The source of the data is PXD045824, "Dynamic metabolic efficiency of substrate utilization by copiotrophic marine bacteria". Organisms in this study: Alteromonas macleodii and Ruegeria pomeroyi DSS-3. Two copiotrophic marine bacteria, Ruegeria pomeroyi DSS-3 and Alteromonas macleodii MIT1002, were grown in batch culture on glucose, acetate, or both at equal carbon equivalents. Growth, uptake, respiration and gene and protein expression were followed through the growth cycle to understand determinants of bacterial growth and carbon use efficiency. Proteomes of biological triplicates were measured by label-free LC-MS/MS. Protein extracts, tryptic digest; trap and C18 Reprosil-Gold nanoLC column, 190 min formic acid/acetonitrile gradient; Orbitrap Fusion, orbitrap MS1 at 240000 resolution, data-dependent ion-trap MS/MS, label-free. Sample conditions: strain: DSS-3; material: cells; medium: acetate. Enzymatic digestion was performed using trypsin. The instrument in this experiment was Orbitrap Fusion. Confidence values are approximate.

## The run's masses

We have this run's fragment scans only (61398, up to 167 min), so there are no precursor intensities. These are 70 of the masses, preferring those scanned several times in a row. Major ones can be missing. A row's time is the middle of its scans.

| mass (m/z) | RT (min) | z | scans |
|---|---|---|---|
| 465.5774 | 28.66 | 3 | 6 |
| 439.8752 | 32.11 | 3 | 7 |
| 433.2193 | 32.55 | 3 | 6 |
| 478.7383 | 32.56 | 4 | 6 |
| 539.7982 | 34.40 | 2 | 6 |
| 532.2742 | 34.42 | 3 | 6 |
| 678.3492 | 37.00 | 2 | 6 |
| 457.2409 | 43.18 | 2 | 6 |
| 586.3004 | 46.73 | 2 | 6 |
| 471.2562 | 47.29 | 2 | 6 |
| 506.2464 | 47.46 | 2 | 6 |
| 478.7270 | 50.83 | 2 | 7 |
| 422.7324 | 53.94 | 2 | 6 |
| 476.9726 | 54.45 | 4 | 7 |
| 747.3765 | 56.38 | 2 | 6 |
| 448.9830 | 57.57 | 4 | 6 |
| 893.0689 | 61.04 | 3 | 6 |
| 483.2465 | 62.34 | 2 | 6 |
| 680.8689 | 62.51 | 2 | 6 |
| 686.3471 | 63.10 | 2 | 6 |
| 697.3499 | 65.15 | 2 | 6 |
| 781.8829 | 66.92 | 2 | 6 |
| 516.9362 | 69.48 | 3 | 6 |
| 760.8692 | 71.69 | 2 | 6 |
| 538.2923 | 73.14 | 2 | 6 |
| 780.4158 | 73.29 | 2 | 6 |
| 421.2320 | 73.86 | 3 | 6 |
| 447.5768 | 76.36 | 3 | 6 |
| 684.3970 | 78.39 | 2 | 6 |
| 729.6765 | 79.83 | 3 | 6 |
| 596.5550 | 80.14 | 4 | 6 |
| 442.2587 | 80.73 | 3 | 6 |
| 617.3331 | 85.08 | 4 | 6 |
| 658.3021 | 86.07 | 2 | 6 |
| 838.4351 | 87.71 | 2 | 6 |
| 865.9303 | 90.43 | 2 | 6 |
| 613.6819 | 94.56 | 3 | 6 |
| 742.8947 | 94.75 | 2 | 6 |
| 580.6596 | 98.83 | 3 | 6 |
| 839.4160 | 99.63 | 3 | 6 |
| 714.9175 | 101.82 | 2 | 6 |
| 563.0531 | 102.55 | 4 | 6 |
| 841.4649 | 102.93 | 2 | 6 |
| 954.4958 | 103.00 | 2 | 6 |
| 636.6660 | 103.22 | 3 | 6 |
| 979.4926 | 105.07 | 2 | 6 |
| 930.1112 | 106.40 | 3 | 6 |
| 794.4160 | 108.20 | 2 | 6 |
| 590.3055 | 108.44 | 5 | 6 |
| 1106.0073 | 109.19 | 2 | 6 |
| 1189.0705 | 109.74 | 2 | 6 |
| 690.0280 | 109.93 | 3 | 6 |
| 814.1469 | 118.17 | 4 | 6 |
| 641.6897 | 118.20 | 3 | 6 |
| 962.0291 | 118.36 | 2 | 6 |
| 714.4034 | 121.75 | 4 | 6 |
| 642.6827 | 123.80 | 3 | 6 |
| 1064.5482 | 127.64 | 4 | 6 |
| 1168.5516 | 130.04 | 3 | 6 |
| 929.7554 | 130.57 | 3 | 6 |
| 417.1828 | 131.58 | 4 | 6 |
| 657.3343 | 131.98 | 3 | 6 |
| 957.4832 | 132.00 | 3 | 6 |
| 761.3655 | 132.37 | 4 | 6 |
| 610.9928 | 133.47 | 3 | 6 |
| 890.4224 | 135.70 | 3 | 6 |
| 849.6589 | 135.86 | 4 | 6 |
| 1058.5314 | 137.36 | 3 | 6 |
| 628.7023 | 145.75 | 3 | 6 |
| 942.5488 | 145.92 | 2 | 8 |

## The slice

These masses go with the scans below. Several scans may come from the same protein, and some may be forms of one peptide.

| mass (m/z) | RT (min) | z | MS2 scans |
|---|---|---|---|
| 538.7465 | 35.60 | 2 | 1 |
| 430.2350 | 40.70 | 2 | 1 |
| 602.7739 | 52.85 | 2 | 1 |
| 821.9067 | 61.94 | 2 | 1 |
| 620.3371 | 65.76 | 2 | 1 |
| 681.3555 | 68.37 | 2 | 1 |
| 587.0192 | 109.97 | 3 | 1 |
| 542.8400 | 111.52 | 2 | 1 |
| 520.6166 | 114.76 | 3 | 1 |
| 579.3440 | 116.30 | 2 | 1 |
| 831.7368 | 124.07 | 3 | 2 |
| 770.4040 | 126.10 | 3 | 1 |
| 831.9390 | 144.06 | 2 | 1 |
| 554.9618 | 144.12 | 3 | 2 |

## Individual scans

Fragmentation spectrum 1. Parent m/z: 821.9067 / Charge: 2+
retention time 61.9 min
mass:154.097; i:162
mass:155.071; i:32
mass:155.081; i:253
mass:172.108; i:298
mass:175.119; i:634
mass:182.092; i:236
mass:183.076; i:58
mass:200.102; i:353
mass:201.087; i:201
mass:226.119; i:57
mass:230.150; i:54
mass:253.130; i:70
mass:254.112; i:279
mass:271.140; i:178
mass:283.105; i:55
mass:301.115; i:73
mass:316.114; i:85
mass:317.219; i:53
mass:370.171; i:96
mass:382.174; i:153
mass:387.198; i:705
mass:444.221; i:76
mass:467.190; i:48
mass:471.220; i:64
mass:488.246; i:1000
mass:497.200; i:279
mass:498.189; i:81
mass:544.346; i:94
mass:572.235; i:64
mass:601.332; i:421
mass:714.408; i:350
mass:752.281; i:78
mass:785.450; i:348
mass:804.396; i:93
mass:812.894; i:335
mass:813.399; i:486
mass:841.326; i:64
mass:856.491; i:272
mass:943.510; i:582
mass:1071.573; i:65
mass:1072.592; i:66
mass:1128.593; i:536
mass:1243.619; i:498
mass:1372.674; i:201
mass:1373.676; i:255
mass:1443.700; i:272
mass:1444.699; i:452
Putative IDs:
#1 QAAEDGQSAALITPDR | secure, 99%
Protein: PD-(D/E)XK endonuclease-like domain-containing protein (SPO3872, Q5LLQ0)
Ion assignments: {"488.246": "y4", "387.198": "y3", "175.119": "y1", "943.510": "y9", "1128.593": "y11", "1243.619": "y12", "813.399": "precursor-NH3^2+", "1444.699": "y14 isotope", "601.332": "y5", "200.102": "b2", "714.408": "y6", "785.450": "y7", "812.894": "precursor-H2O^2+", "172.108": "a2", "254.112": "b3-NH3", "497.200": "b5-H2O", "856.491": "y8", "1443.700": "y14", "1373.676": "y13 isotope", "182.092": "b2-H2O", "201.087": "internal AE", "1372.674": "y13", "271.140": "b3", "382.174": "b4-H2O", "370.171": "y3-NH3", "316.114": "internal AED", "498.189": "b5-NH3", "301.115": "internal DGQ", "253.130": "b3-H2O", "1071.573": "y10", "841.326": "b9-NH3", "572.235": "b6", "471.220": "y4-NH3", "183.076": "b2-NH3"}

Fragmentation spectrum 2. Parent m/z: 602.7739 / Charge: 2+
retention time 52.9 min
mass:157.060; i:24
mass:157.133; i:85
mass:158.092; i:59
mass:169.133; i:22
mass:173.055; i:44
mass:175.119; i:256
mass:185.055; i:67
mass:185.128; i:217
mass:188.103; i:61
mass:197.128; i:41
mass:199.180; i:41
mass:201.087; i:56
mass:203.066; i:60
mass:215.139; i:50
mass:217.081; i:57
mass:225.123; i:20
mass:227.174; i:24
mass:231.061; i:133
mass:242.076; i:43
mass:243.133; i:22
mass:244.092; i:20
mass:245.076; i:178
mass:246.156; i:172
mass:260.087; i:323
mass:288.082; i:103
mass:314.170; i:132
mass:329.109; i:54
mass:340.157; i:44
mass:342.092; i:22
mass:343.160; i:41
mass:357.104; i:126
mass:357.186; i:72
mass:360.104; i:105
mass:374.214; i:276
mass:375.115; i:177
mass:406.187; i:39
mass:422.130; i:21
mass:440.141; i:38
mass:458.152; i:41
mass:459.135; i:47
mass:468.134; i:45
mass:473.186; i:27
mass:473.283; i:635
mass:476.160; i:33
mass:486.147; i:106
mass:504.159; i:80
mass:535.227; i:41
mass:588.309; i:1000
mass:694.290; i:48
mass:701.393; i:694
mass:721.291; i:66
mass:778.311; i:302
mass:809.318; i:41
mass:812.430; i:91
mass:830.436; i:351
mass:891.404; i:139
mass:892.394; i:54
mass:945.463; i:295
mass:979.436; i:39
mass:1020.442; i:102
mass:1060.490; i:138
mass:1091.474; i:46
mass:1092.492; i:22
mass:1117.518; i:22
Putative IDs:
#1 SGDDELDVQAR | secure, 99%
Protein: PD-(D/E)XK endonuclease-like domain-containing protein (SPO3872, Q5LLQ0)
Ion assignments: {"588.309": "y5", "701.393": "y6", "473.283": "y4", "830.436": "y7", "260.087": "b3", "945.463": "y8", "374.214": "y3", "175.119": "y1", "245.076": "internal DE", "375.115": "b4", "246.156": "y2", "1060.490": "y9", "231.061": "internal DD", "357.104": "b4-H2O", "486.147": "b5-H2O", "360.104": "internal DDE", "288.082": "internal GDD", "812.430": "y7-H2O", "504.159": "b5", "357.186": "y3-NH3", "203.066": "internal DD-CO", "158.092": "y1-NH3", "217.081": "internal DE-CO", "215.139": "internal EL-CO", "173.055": "internal GD", "242.076": "b3-H2O", "343.160": "internal DVQ", "476.160": "a5", "473.186": "internal DDEL", "342.092": "internal DDE-H2O", "243.133": "internal EL", "1117.518": "y10", "225.123": "internal EL-H2O"}
Another precursor seems to contribute: IAELGGEEAC[Carbamidomethyl]R, charge 2, m/z 602.78; its peaks: b2 185.128, b3 314.170, y3 406.187, y4 535.227, y6 721.291, y7 778.311, y8 891.404, y9 1020.442, y10 1091.474

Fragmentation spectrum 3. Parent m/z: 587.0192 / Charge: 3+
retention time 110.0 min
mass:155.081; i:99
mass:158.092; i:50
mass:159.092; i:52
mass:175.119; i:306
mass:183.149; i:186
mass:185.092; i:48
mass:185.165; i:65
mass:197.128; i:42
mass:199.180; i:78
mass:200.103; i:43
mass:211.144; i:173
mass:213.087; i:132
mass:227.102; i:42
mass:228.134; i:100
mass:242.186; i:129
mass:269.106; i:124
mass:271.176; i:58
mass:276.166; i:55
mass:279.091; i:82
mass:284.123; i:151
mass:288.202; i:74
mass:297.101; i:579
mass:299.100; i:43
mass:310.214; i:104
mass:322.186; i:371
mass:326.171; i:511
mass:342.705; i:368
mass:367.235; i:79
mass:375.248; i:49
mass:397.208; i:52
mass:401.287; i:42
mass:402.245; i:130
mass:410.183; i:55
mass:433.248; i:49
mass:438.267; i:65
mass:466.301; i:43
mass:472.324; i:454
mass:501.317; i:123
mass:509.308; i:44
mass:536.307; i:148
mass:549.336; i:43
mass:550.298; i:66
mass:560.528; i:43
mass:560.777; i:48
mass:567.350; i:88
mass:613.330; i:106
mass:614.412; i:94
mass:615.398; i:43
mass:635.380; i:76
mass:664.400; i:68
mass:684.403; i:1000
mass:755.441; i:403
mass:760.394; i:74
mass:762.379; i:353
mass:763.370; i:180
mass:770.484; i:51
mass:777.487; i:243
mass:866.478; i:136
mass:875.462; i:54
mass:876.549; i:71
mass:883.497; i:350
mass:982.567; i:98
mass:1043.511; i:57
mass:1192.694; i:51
Putative IDs:
#1 LKPLDPLVQAPDALLR | secure, 99%
Protein: PD-(D/E)XK endonuclease-like domain-containing protein (SPO3872, Q5LLQ0)
Ion assignments: {"684.403": "y6", "326.171": "internal PLD", "472.324": "y4", "755.441": "y7", "342.705": "y6^2+", "883.497": "y8", "175.119": "y1", "777.487": "b7", "183.149": "internal PL-CO", "211.144": "internal PL", "284.123": "internal APD", "536.307": "internal PLDPL", "866.478": "y8-NH3", "213.087": "internal DP", "242.186": "b2", "310.214": "internal PLV", "228.134": "internal VQ", "982.567": "y9", "567.350": "b5", "635.380": "internal PLDPLV", "288.202": "y2", "876.549": "b8", "664.400": "b6", "438.267": "internal PLVQ", "271.176": "y2-NH3", "397.208": "internal PDAL", "1192.694": "y11", "158.092": "y1-NH3", "433.248": "y8-H2O^2+", "185.092": "internal DP-CO", "509.308": "internal PLVQA", "549.336": "b5-H2O", "200.103": "internal QA", "401.287": "y3"}
Another precursor seems to contribute: LRDIDFPEGVLVGAVR, charge 3, m/z 586.00; its peaks: y4 402.245, y5 501.317, b5 613.330, b6 760.394, y8 770.484, b9 1043.511

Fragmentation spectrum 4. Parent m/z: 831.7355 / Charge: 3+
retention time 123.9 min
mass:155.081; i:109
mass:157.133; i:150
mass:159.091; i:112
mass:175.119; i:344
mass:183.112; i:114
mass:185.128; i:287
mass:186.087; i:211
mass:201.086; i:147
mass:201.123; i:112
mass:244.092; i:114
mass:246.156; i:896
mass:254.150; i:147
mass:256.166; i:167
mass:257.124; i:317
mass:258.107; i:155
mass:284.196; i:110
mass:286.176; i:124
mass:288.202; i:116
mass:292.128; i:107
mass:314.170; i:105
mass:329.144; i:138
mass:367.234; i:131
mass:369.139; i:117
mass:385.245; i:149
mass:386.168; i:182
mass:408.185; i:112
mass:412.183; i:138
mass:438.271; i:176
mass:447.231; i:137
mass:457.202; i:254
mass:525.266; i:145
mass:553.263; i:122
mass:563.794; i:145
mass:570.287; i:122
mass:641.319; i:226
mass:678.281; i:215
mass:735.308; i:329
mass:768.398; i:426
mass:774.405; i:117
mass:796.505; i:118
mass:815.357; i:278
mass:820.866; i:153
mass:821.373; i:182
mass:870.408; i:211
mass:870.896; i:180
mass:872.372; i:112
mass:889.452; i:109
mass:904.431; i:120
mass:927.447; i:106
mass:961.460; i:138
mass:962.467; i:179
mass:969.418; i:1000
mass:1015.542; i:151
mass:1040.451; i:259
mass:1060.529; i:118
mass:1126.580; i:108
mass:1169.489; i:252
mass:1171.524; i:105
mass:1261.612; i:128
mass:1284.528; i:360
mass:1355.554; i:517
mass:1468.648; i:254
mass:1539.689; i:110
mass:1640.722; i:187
Putative IDs:
#1 AGQEALAIVTALADEAPHGGEMDAR | secure, 99%
Protein: PD-(D/E)XK endonuclease-like domain-containing protein (SPO3872, Q5LLQ0)
Ion assignments: {"969.418": "y9", "246.156": "y2", "1355.554": "y13", "1284.528": "y12", "175.119": "y1", "735.308": "y7", "257.124": "b3", "185.128": "internal AL", "1040.451": "y10", "1468.648": "y14", "457.202": "b5", "1169.489": "y11", "641.319": "b7", "678.281": "y6", "870.408": "y17^2+", "186.087": "internal GQ", "1640.722": "y16", "821.373": "y16^2+ isotope", "386.168": "b4", "962.467": "y19^2+", "256.166": "internal ALA", "258.107": "internal QE", "820.866": "y16^2+", "157.133": "internal AL-CO", "385.245": "internal AIVT", "201.086": "internal EA", "329.144": "internal QEA", "286.176": "internal TAL", "553.263": "b6-NH3", "570.287": "b6", "369.139": "b4-NH3", "183.112": "internal VT-H2O", "244.092": "internal GGE", "872.372": "y8", "201.123": "internal VT", "1539.689": "y15", "284.196": "internal AIV", "314.170": "internal EAL"}

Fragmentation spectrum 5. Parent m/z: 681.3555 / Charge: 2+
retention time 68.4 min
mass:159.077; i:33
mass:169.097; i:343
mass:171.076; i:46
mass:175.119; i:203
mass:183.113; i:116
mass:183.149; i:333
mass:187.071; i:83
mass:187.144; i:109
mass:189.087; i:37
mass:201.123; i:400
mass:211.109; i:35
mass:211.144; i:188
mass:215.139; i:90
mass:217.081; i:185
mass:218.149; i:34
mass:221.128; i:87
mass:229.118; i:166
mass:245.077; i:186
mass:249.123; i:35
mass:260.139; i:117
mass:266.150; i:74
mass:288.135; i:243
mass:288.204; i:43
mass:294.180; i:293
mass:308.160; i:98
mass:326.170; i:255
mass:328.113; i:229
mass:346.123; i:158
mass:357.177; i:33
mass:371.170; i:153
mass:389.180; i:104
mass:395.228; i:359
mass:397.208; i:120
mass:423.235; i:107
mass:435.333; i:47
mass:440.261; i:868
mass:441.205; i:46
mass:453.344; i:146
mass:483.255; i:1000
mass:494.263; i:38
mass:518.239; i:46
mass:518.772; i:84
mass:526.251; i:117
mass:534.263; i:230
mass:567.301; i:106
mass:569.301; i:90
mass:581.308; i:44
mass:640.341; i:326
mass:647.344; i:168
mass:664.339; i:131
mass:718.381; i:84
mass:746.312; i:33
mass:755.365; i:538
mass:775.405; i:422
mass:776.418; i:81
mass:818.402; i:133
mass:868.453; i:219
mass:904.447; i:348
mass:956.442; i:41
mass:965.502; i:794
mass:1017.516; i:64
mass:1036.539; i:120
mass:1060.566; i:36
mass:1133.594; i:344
Putative IDs:
#1 EVPAPLDAEPPAR | secure, 99%
Protein: PD-(D/E)XK endonuclease-like domain-containing protein (SPO3872, Q5LLQ0)
Ion assignments: {"483.255": "y9^2+", "440.261": "y4", "965.502": "y9", "755.365": "y7", "201.123": "a2", "904.447": "b9-H2O", "1133.594": "y11", "169.097": "internal PA", "183.149": "internal PL-CO", "640.341": "y6", "326.170": "b3", "868.453": "y8", "175.119": "y1", "211.144": "internal PL", "229.118": "b2", "1036.539": "y10", "397.208": "b4", "526.251": "internal PLDAE", "423.235": "y4-NH3", "567.301": "y11^2+", "308.160": "b3-H2O", "569.301": "y5", "518.772": "y10^2+", "187.071": "internal DA", "266.150": "internal PAP", "494.263": "b5", "211.109": "b2-H2O", "159.077": "internal DA-CO"}

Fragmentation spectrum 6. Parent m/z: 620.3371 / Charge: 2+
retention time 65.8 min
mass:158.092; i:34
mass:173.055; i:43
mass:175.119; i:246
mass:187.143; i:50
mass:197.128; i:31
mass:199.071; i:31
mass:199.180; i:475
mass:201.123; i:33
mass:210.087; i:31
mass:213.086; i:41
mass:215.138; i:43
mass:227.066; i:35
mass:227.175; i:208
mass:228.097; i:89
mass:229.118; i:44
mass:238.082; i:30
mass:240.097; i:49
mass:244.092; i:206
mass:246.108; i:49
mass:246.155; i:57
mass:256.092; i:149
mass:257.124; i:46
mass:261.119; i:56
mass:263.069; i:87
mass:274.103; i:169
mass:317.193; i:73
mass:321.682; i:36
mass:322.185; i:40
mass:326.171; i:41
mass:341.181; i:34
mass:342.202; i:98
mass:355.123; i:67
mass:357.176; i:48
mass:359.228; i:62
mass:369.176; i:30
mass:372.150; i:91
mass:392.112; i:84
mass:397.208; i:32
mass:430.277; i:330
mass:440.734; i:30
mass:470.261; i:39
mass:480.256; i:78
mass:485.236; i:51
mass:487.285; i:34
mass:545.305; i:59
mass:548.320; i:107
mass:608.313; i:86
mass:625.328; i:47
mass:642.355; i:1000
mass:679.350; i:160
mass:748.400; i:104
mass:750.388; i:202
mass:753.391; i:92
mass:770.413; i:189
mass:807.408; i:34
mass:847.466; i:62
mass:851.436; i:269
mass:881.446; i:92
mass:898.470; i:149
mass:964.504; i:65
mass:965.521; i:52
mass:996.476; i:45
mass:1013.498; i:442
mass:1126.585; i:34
Putative IDs:
#1 LLDQQPDLAAR | secure, 99%
Protein: PD-(D/E)XK endonuclease-like domain-containing protein (SPO3872, Q5LLQ0)
Ion assignments: {"642.355": "y6", "199.180": "a2", "1013.498": "y9", "430.277": "y4", "175.119": "y1", "227.175": "b2", "244.092": "internal DQ", "770.413": "y7", "898.470": "y8", "342.202": "b3", "881.446": "y8-NH3", "753.391": "y7-NH3", "372.150": "internal DQQ", "317.193": "y3", "545.305": "y5", "246.155": "y2", "485.236": "internal LDQQ", "357.176": "internal LDQ", "625.328": "y6-NH3", "257.124": "internal QQ", "996.476": "y9-NH3", "229.118": "internal LD", "213.086": "internal PD", "326.171": "internal PDL", "470.261": "b4", "321.682": "y6^2+", "1126.585": "y10", "158.092": "y1-NH3", "201.123": "internal LD-CO", "397.208": "internal PDLA", "440.734": "y8-H2O^2+"}
Another precursor seems to contribute: DGTLTAAQGTFR, charge 2, m/z 619.31; its peaks: b2 173.055, b3 274.103, y2 322.185, y4 480.256, y5 608.313, y6 679.350, y7 750.388, y8 851.436

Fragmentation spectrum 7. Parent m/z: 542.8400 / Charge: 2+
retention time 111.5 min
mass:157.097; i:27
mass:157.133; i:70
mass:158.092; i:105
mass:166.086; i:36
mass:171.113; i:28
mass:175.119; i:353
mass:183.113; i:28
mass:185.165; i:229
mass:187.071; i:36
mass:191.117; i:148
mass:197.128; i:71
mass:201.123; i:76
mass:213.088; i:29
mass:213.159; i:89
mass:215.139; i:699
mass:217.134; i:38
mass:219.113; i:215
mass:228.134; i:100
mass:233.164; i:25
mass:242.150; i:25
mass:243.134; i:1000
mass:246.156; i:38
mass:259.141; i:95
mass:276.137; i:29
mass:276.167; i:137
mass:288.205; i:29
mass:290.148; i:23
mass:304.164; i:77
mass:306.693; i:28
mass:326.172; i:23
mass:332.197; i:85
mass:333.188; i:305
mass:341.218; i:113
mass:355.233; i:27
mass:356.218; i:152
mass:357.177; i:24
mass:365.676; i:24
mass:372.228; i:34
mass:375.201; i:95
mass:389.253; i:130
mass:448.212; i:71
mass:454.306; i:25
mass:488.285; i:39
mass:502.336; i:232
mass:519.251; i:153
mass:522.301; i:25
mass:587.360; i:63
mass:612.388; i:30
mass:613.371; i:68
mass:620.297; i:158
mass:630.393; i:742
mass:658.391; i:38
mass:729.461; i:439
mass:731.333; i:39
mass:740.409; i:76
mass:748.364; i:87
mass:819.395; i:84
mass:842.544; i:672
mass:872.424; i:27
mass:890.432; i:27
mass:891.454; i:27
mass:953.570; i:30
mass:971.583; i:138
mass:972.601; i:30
Putative IDs:
#1 LELVQLITR | secure, 99%
Protein: PD-(D/E)XK endonuclease-like domain-containing protein (SPO3872, Q5LLQ0)
Ion assignments: {"243.134": "b2", "630.393": "y5", "215.139": "a2", "842.544": "y7", "729.461": "y6", "175.119": "y1", "502.336": "y4", "185.165": "internal LV-CO", "356.218": "b3", "971.583": "y8", "276.167": "y2", "389.253": "y3", "341.218": "internal LVQ", "158.092": "y1-NH3", "228.134": "internal VQ", "259.141": "y2-NH3", "213.159": "internal LV", "613.371": "y5-NH3", "372.228": "y3-NH3", "612.388": "y5-H2O", "953.570": "y8-H2O", "306.693": "y5-H2O^2+", "355.233": "internal QLI", "454.306": "internal LVQL", "242.150": "internal QL"}
Another precursor seems to contribute: FALVGVFAAQTADGTR, charge 3, m/z 541.95; its peaks: b2 219.113, b3 332.197, y3 333.188, y4 448.212, b5 488.285, y5 519.251, y6 620.297, y8 819.395, y9 890.432

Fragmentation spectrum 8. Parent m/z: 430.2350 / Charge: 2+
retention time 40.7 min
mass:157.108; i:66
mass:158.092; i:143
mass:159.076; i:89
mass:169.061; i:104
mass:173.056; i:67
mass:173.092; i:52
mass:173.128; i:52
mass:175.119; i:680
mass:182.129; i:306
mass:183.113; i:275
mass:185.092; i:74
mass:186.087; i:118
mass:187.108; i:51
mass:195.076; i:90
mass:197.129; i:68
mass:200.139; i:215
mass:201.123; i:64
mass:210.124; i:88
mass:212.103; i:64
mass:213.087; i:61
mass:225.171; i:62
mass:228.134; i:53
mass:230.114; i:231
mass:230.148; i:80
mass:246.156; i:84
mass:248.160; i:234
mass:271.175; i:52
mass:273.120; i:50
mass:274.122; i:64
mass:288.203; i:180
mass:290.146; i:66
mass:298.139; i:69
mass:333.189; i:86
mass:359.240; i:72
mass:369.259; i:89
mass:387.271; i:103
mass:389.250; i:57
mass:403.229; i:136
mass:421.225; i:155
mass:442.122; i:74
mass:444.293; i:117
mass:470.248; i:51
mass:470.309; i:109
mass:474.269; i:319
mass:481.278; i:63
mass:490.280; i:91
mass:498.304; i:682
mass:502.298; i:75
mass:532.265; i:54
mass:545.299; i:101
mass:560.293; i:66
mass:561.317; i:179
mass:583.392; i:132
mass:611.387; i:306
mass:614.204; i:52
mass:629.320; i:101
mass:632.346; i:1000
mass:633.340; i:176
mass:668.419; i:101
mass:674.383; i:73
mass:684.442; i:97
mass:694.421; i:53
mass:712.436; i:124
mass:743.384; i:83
Putative IDs:
#1 QVSAALDR | secure, 99%
Protein: PD-(D/E)XK endonuclease-like domain-containing protein (SPO3872, Q5LLQ0)
Ion assignments: {"632.346": "y6", "175.119": "y1", "474.269": "y4", "230.114": "internal SAA", "200.139": "a2", "421.225": "precursor-H2O^2+", "158.092": "y1-NH3", "403.229": "y3", "545.299": "y5", "210.124": "b2-H2O", "298.139": "b3-NH3", "290.146": "y2", "157.108": "y1-H2O", "212.103": "internal SAA-H2O", "228.134": "b2", "273.120": "y2-NH3"}
Another precursor seems to contribute: RIVEITK, charge 2, m/z 429.77; its peaks: y2 248.160, b3 369.259, b4 498.304, b5 611.387, b6 712.436

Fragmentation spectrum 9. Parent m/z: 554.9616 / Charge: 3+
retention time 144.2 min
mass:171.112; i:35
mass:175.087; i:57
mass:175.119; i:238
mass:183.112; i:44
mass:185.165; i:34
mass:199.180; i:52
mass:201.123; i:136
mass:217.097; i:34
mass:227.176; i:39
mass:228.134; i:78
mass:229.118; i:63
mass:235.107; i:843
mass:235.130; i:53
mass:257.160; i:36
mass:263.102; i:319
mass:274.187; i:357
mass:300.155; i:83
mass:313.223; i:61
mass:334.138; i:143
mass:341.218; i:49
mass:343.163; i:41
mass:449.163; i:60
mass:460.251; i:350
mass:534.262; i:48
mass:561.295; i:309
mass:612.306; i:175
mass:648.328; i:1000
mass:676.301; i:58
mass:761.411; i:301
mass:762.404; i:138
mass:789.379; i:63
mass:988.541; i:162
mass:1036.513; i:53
Putative IDs:
#1 DFADLLGGLLSTGEVR | secure, 99%
Protein: PD-(D/E)XK endonuclease-like domain-containing protein (SPO3872, Q5LLQ0)
Ion assignments: {"648.328": "y6", "235.107": "a2", "274.187": "y2", "460.251": "y4", "263.102": "b2", "561.295": "y5", "761.411": "y7", "175.119": "y1", "988.541": "y10", "334.138": "b3", "201.123": "internal LS", "300.155": "internal ADL", "228.134": "internal LGG", "229.118": "internal DL", "789.379": "b8", "449.163": "b4", "199.180": "internal LL-CO", "341.218": "internal LLGG", "183.112": "internal LS-H2O", "227.176": "internal LL", "257.160": "y2-NH3", "171.112": "internal LG"}

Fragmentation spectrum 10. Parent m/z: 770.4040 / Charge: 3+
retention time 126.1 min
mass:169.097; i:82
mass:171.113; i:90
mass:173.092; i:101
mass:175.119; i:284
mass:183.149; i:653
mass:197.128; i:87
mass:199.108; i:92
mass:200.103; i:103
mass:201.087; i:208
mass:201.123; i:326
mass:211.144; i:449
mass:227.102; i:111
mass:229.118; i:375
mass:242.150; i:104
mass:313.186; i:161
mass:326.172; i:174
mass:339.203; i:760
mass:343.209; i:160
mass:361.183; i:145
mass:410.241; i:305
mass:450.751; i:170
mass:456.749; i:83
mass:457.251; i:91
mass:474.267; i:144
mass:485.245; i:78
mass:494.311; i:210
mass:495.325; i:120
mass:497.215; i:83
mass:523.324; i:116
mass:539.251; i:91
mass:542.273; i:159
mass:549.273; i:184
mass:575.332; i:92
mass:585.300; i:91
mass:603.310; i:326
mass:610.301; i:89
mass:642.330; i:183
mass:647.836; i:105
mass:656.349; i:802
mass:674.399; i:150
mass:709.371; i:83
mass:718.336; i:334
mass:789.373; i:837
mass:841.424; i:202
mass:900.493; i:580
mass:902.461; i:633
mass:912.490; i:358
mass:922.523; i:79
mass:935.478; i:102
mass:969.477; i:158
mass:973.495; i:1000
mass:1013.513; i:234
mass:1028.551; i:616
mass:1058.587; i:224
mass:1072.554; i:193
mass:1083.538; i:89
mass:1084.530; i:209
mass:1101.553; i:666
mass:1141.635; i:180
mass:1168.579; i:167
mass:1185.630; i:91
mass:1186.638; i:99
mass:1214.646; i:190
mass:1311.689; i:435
Putative IDs:
#1 IGLSAHDFQQAIGAPEVWLTR | secure, 99%
Protein: PD-(D/E)XK endonuclease-like domain-containing protein (SPO3872, Q5LLQ0)
Ion assignments: {"339.203": "internal IGAP", "1028.551": "y9", "900.493": "y7", "175.119": "y1", "1013.513": "y18^2+", "841.424": "b8", "549.273": "b10^2+", "1141.635": "y10", "450.751": "y7^2+", "1168.579": "b11", "313.186": "internal QAI", "969.477": "b9", "674.399": "y5", "242.150": "internal AIG", "575.332": "y4", "171.113": "b2", "485.245": "b9^2+"}
Another precursor seems to contribute: VEPLQALADELGER, charge 2, m/z 770.40; its peaks: b2 229.118, b3 326.172, y3 361.183, y4 474.267, y5 603.310, y6 718.336, y7 789.373, y8 902.461, y9 973.495, y10 1101.553, y11 1214.646, y12 1311.689

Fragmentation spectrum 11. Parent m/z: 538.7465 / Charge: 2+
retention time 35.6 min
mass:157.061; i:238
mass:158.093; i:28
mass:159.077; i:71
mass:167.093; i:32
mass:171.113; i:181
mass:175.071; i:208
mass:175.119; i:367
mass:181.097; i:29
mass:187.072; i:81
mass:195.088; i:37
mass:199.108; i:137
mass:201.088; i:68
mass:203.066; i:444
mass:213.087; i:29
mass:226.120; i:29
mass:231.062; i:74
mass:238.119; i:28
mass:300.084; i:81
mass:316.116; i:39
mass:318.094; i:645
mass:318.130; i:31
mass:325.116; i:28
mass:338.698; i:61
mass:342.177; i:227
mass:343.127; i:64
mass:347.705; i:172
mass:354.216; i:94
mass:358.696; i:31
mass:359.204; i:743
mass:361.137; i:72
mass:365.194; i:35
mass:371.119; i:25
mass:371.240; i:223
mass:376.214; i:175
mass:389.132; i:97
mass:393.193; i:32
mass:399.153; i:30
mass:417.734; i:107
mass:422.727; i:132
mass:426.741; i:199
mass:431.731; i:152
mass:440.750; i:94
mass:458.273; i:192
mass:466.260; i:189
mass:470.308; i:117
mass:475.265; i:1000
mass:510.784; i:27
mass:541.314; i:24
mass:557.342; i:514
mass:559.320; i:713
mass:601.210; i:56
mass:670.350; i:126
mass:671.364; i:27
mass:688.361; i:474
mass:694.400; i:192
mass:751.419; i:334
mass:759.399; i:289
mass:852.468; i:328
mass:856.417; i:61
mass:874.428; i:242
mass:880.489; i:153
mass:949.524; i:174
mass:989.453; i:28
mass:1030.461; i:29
Putative IDs:
#1 SDDAETVPSR | secure, 99%
Protein: PD-(D/E)XK endonuclease-like domain-containing protein (SPO3872, Q5LLQ0)
Ion assignments: {"359.204": "y3", "559.320": "y5", "318.094": "b3", "688.361": "y6", "203.066": "b2", "175.119": "y1", "759.399": "y7", "874.428": "y8", "342.177": "y3-NH3", "175.071": "a2", "458.273": "y4", "670.350": "y6-H2O", "389.132": "b4", "187.072": "internal DA", "300.084": "b3-H2O", "231.062": "internal DD", "361.137": "a4", "159.077": "internal DA-CO", "201.088": "internal AE", "856.417": "y8-H2O", "601.210": "b6-H2O", "316.116": "internal DAE", "989.453": "y9", "158.093": "y1-NH3", "371.119": "b4-H2O", "541.314": "y5-H2O"}
Another precursor seems to contribute: GAPTGHSVPVR, charge 2, m/z 539.29; its peaks: b3 226.120, y3 371.240, y4 470.308, y5 557.342, y6 694.400, y7 751.419, y8 852.468, y9 949.524

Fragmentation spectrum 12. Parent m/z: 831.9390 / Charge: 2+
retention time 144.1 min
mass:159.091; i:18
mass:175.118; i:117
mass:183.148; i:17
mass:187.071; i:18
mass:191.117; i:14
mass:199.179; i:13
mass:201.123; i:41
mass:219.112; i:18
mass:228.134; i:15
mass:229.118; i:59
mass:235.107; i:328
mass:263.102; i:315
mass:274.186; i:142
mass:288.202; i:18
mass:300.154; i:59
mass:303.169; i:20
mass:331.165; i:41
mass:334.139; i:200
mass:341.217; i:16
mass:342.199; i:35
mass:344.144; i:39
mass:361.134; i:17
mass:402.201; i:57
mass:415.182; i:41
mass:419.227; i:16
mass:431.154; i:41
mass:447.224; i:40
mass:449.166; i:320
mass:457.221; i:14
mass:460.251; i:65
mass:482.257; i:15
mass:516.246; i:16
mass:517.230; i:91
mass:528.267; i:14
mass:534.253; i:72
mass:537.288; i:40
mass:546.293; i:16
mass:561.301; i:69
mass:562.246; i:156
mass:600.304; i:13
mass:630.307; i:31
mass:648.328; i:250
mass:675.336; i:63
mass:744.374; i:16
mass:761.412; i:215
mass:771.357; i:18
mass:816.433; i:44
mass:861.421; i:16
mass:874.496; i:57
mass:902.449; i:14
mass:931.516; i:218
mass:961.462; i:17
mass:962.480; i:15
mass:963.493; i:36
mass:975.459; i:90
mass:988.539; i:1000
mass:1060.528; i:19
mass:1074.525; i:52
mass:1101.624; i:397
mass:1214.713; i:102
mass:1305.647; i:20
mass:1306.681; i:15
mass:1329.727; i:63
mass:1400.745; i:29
The same neutral mass as scan 9, at another charge and at about the same time. The peaks in common include that scan's b4, y1, y2, y4, y5, y6, y7 and y10.
Putative IDs:
#1 DFADLLGGLLSTGEVR | secure, 99%
Protein: PD-(D/E)XK endonuclease-like domain-containing protein (SPO3872, Q5LLQ0)
Ion assignments: {"988.539": "y10", "1101.624": "y11", "235.107": "a2", "449.166": "b4", "263.102": "b2", "648.328": "y6", "931.516": "y9", "761.412": "y7", "334.139": "b3", "562.246": "b5", "274.186": "y2", "175.118": "y1", "1214.713": "y12", "534.253": "a5", "561.301": "y5", "460.251": "y4", "675.336": "b6", "1329.727": "y13", "300.154": "internal ADL", "229.118": "internal DL", "874.496": "y8", "201.123": "internal LS", "431.154": "b4-H2O", "447.224": "internal FADL", "342.199": "internal DLL", "219.112": "internal FA", "771.357": "b8-H2O", "187.071": "internal AD", "341.217": "internal LLGG", "228.134": "internal LGG", "191.117": "internal FA-CO"}
Another precursor seems to contribute: RPAYLTNFLDNLVNWENVASR, charge 3, m/z 831.43; its peaks: b7 816.433, y7 861.421, y8 975.459, y9 1074.525, b11 1305.647

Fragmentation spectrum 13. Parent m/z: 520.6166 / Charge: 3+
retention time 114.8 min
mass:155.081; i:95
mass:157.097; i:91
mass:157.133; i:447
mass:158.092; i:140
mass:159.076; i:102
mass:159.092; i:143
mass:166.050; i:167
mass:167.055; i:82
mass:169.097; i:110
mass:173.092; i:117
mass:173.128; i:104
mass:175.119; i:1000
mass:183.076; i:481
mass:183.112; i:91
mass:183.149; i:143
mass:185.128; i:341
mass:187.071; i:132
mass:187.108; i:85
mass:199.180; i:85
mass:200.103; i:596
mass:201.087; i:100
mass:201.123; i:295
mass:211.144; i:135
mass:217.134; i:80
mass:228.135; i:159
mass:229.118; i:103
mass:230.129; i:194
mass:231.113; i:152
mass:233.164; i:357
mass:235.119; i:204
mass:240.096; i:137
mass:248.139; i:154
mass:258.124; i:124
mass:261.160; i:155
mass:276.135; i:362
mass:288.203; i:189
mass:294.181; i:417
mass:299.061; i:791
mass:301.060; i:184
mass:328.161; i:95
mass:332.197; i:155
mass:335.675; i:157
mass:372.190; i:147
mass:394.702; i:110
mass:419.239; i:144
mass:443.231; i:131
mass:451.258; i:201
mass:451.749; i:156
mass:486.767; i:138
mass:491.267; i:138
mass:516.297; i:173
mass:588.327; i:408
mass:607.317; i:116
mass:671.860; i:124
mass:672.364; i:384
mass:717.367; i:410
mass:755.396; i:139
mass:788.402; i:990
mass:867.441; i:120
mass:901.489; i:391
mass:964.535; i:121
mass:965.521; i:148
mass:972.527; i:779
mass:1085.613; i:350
Putative IDs:
#1 AQQFIAIAEHYLR | secure, 99%
Protein: PD-(D/E)XK endonuclease-like domain-containing protein (SPO3872, Q5LLQ0)
Ion assignments: {"175.119": "y1", "788.402": "y6", "200.103": "b2", "183.076": "b2-NH3", "157.133": "internal IA-CO", "717.367": "y5", "588.327": "y4", "901.489": "y7", "672.364": "y11-NH3^2+", "276.135": "internal QF", "233.164": "internal FI-CO", "1085.613": "y9", "185.128": "internal IA", "288.203": "y2", "332.197": "internal FIA", "261.160": "internal FI", "248.139": "internal QF-CO", "158.092": "y1-NH3", "486.767": "y8^2+", "671.860": "y11-H2O^2+", "173.092": "internal AE-CO", "394.702": "y6^2+", "201.087": "internal AE", "328.161": "b3"}

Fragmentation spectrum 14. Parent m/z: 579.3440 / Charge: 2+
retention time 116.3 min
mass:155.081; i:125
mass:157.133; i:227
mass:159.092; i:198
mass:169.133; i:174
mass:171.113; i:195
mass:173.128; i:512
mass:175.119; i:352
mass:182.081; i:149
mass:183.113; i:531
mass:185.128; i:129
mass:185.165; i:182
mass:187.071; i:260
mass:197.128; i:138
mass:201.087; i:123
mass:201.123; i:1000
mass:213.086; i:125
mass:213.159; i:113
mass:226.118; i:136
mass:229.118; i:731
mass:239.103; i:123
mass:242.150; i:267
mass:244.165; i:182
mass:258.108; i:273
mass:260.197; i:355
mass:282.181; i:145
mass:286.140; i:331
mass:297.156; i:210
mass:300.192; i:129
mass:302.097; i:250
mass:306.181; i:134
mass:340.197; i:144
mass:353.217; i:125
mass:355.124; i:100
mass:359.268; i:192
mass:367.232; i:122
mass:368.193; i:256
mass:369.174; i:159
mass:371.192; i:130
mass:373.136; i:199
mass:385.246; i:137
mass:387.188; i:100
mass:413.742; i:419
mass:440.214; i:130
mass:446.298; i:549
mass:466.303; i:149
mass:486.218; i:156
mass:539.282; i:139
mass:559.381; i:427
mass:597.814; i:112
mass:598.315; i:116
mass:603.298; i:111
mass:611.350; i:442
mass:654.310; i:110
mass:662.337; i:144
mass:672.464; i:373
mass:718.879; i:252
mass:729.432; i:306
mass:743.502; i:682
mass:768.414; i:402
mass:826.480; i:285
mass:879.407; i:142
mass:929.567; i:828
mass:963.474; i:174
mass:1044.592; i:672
Putative IDs:
#1 LDGEALLSVLK | secure, 99%
Protein: PD-(D/E)XK endonuclease-like domain-containing protein (SPO3872, Q5LLQ0)
Ion assignments: {"201.123": "a2", "929.567": "y9", "229.118": "b2", "743.502": "y7", "1044.592": "y10", "446.298": "y4", "559.381": "y5", "672.464": "y6", "260.197": "y2", "286.140": "b3", "258.108": "internal GEA", "302.097": "internal DGE", "373.136": "internal DGEA", "359.268": "y3", "486.218": "b5", "282.181": "internal LSV-H2O", "385.246": "internal ALLS", "371.192": "internal GEAL", "300.192": "internal LSV"}

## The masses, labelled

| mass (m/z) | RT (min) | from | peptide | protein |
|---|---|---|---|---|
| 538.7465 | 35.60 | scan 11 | SDDAETVPSR | PD-(D/E)XK endonuclease-like domain-containing protein (Q5LLQ0) |
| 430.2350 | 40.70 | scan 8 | QVSAALDR | PD-(D/E)XK endonuclease-like domain-containing protein (Q5LLQ0) |
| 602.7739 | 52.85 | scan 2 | SGDDELDVQAR | PD-(D/E)XK endonuclease-like domain-containing protein (Q5LLQ0) |
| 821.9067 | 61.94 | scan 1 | QAAEDGQSAALITPDR | PD-(D/E)XK endonuclease-like domain-containing protein (Q5LLQ0) |
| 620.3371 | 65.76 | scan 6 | LLDQQPDLAAR | PD-(D/E)XK endonuclease-like domain-containing protein (Q5LLQ0) |
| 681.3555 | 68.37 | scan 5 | EVPAPLDAEPPAR | PD-(D/E)XK endonuclease-like domain-containing protein (Q5LLQ0) |
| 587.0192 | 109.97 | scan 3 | LKPLDPLVQAPDALLR | PD-(D/E)XK endonuclease-like domain-containing protein (Q5LLQ0) |
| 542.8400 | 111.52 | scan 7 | LELVQLITR | PD-(D/E)XK endonuclease-like domain-containing protein (Q5LLQ0) |
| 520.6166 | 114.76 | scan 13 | AQQFIAIAEHYLR | PD-(D/E)XK endonuclease-like domain-containing protein (Q5LLQ0) |
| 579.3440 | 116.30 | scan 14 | LDGEALLSVLK | PD-(D/E)XK endonuclease-like domain-containing protein (Q5LLQ0) |
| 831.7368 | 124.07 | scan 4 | AGQEALAIVTALADEAPHGGEMDAR | PD-(D/E)XK endonuclease-like domain-containing protein (Q5LLQ0) |
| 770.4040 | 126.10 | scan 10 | IGLSAHDFQQAIGAPEVWLTR | PD-(D/E)XK endonuclease-like domain-containing protein (Q5LLQ0) |
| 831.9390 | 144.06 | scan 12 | DFADLLGGLLSTGEVR | PD-(D/E)XK endonuclease-like domain-containing protein (Q5LLQ0) |
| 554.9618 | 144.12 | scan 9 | DFADLLGGLLSTGEVR | PD-(D/E)XK endonuclease-like domain-containing protein (Q5LLQ0) |

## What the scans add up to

- Scans 1, 2, 3, 4, 5, 6, 7, 8, 9, 10, 11, 12, 13 and 14: 13 peptides of PD-(D/E)XK endonuclease-like domain-containing protein (SPO3872, Q5LLQ0). These scans cover residues 96-115, 157-180, 341-356, 361-368, 401-411, 510-550, 612-632, 636-645, 731-746 and 908-920 of its 975 residues.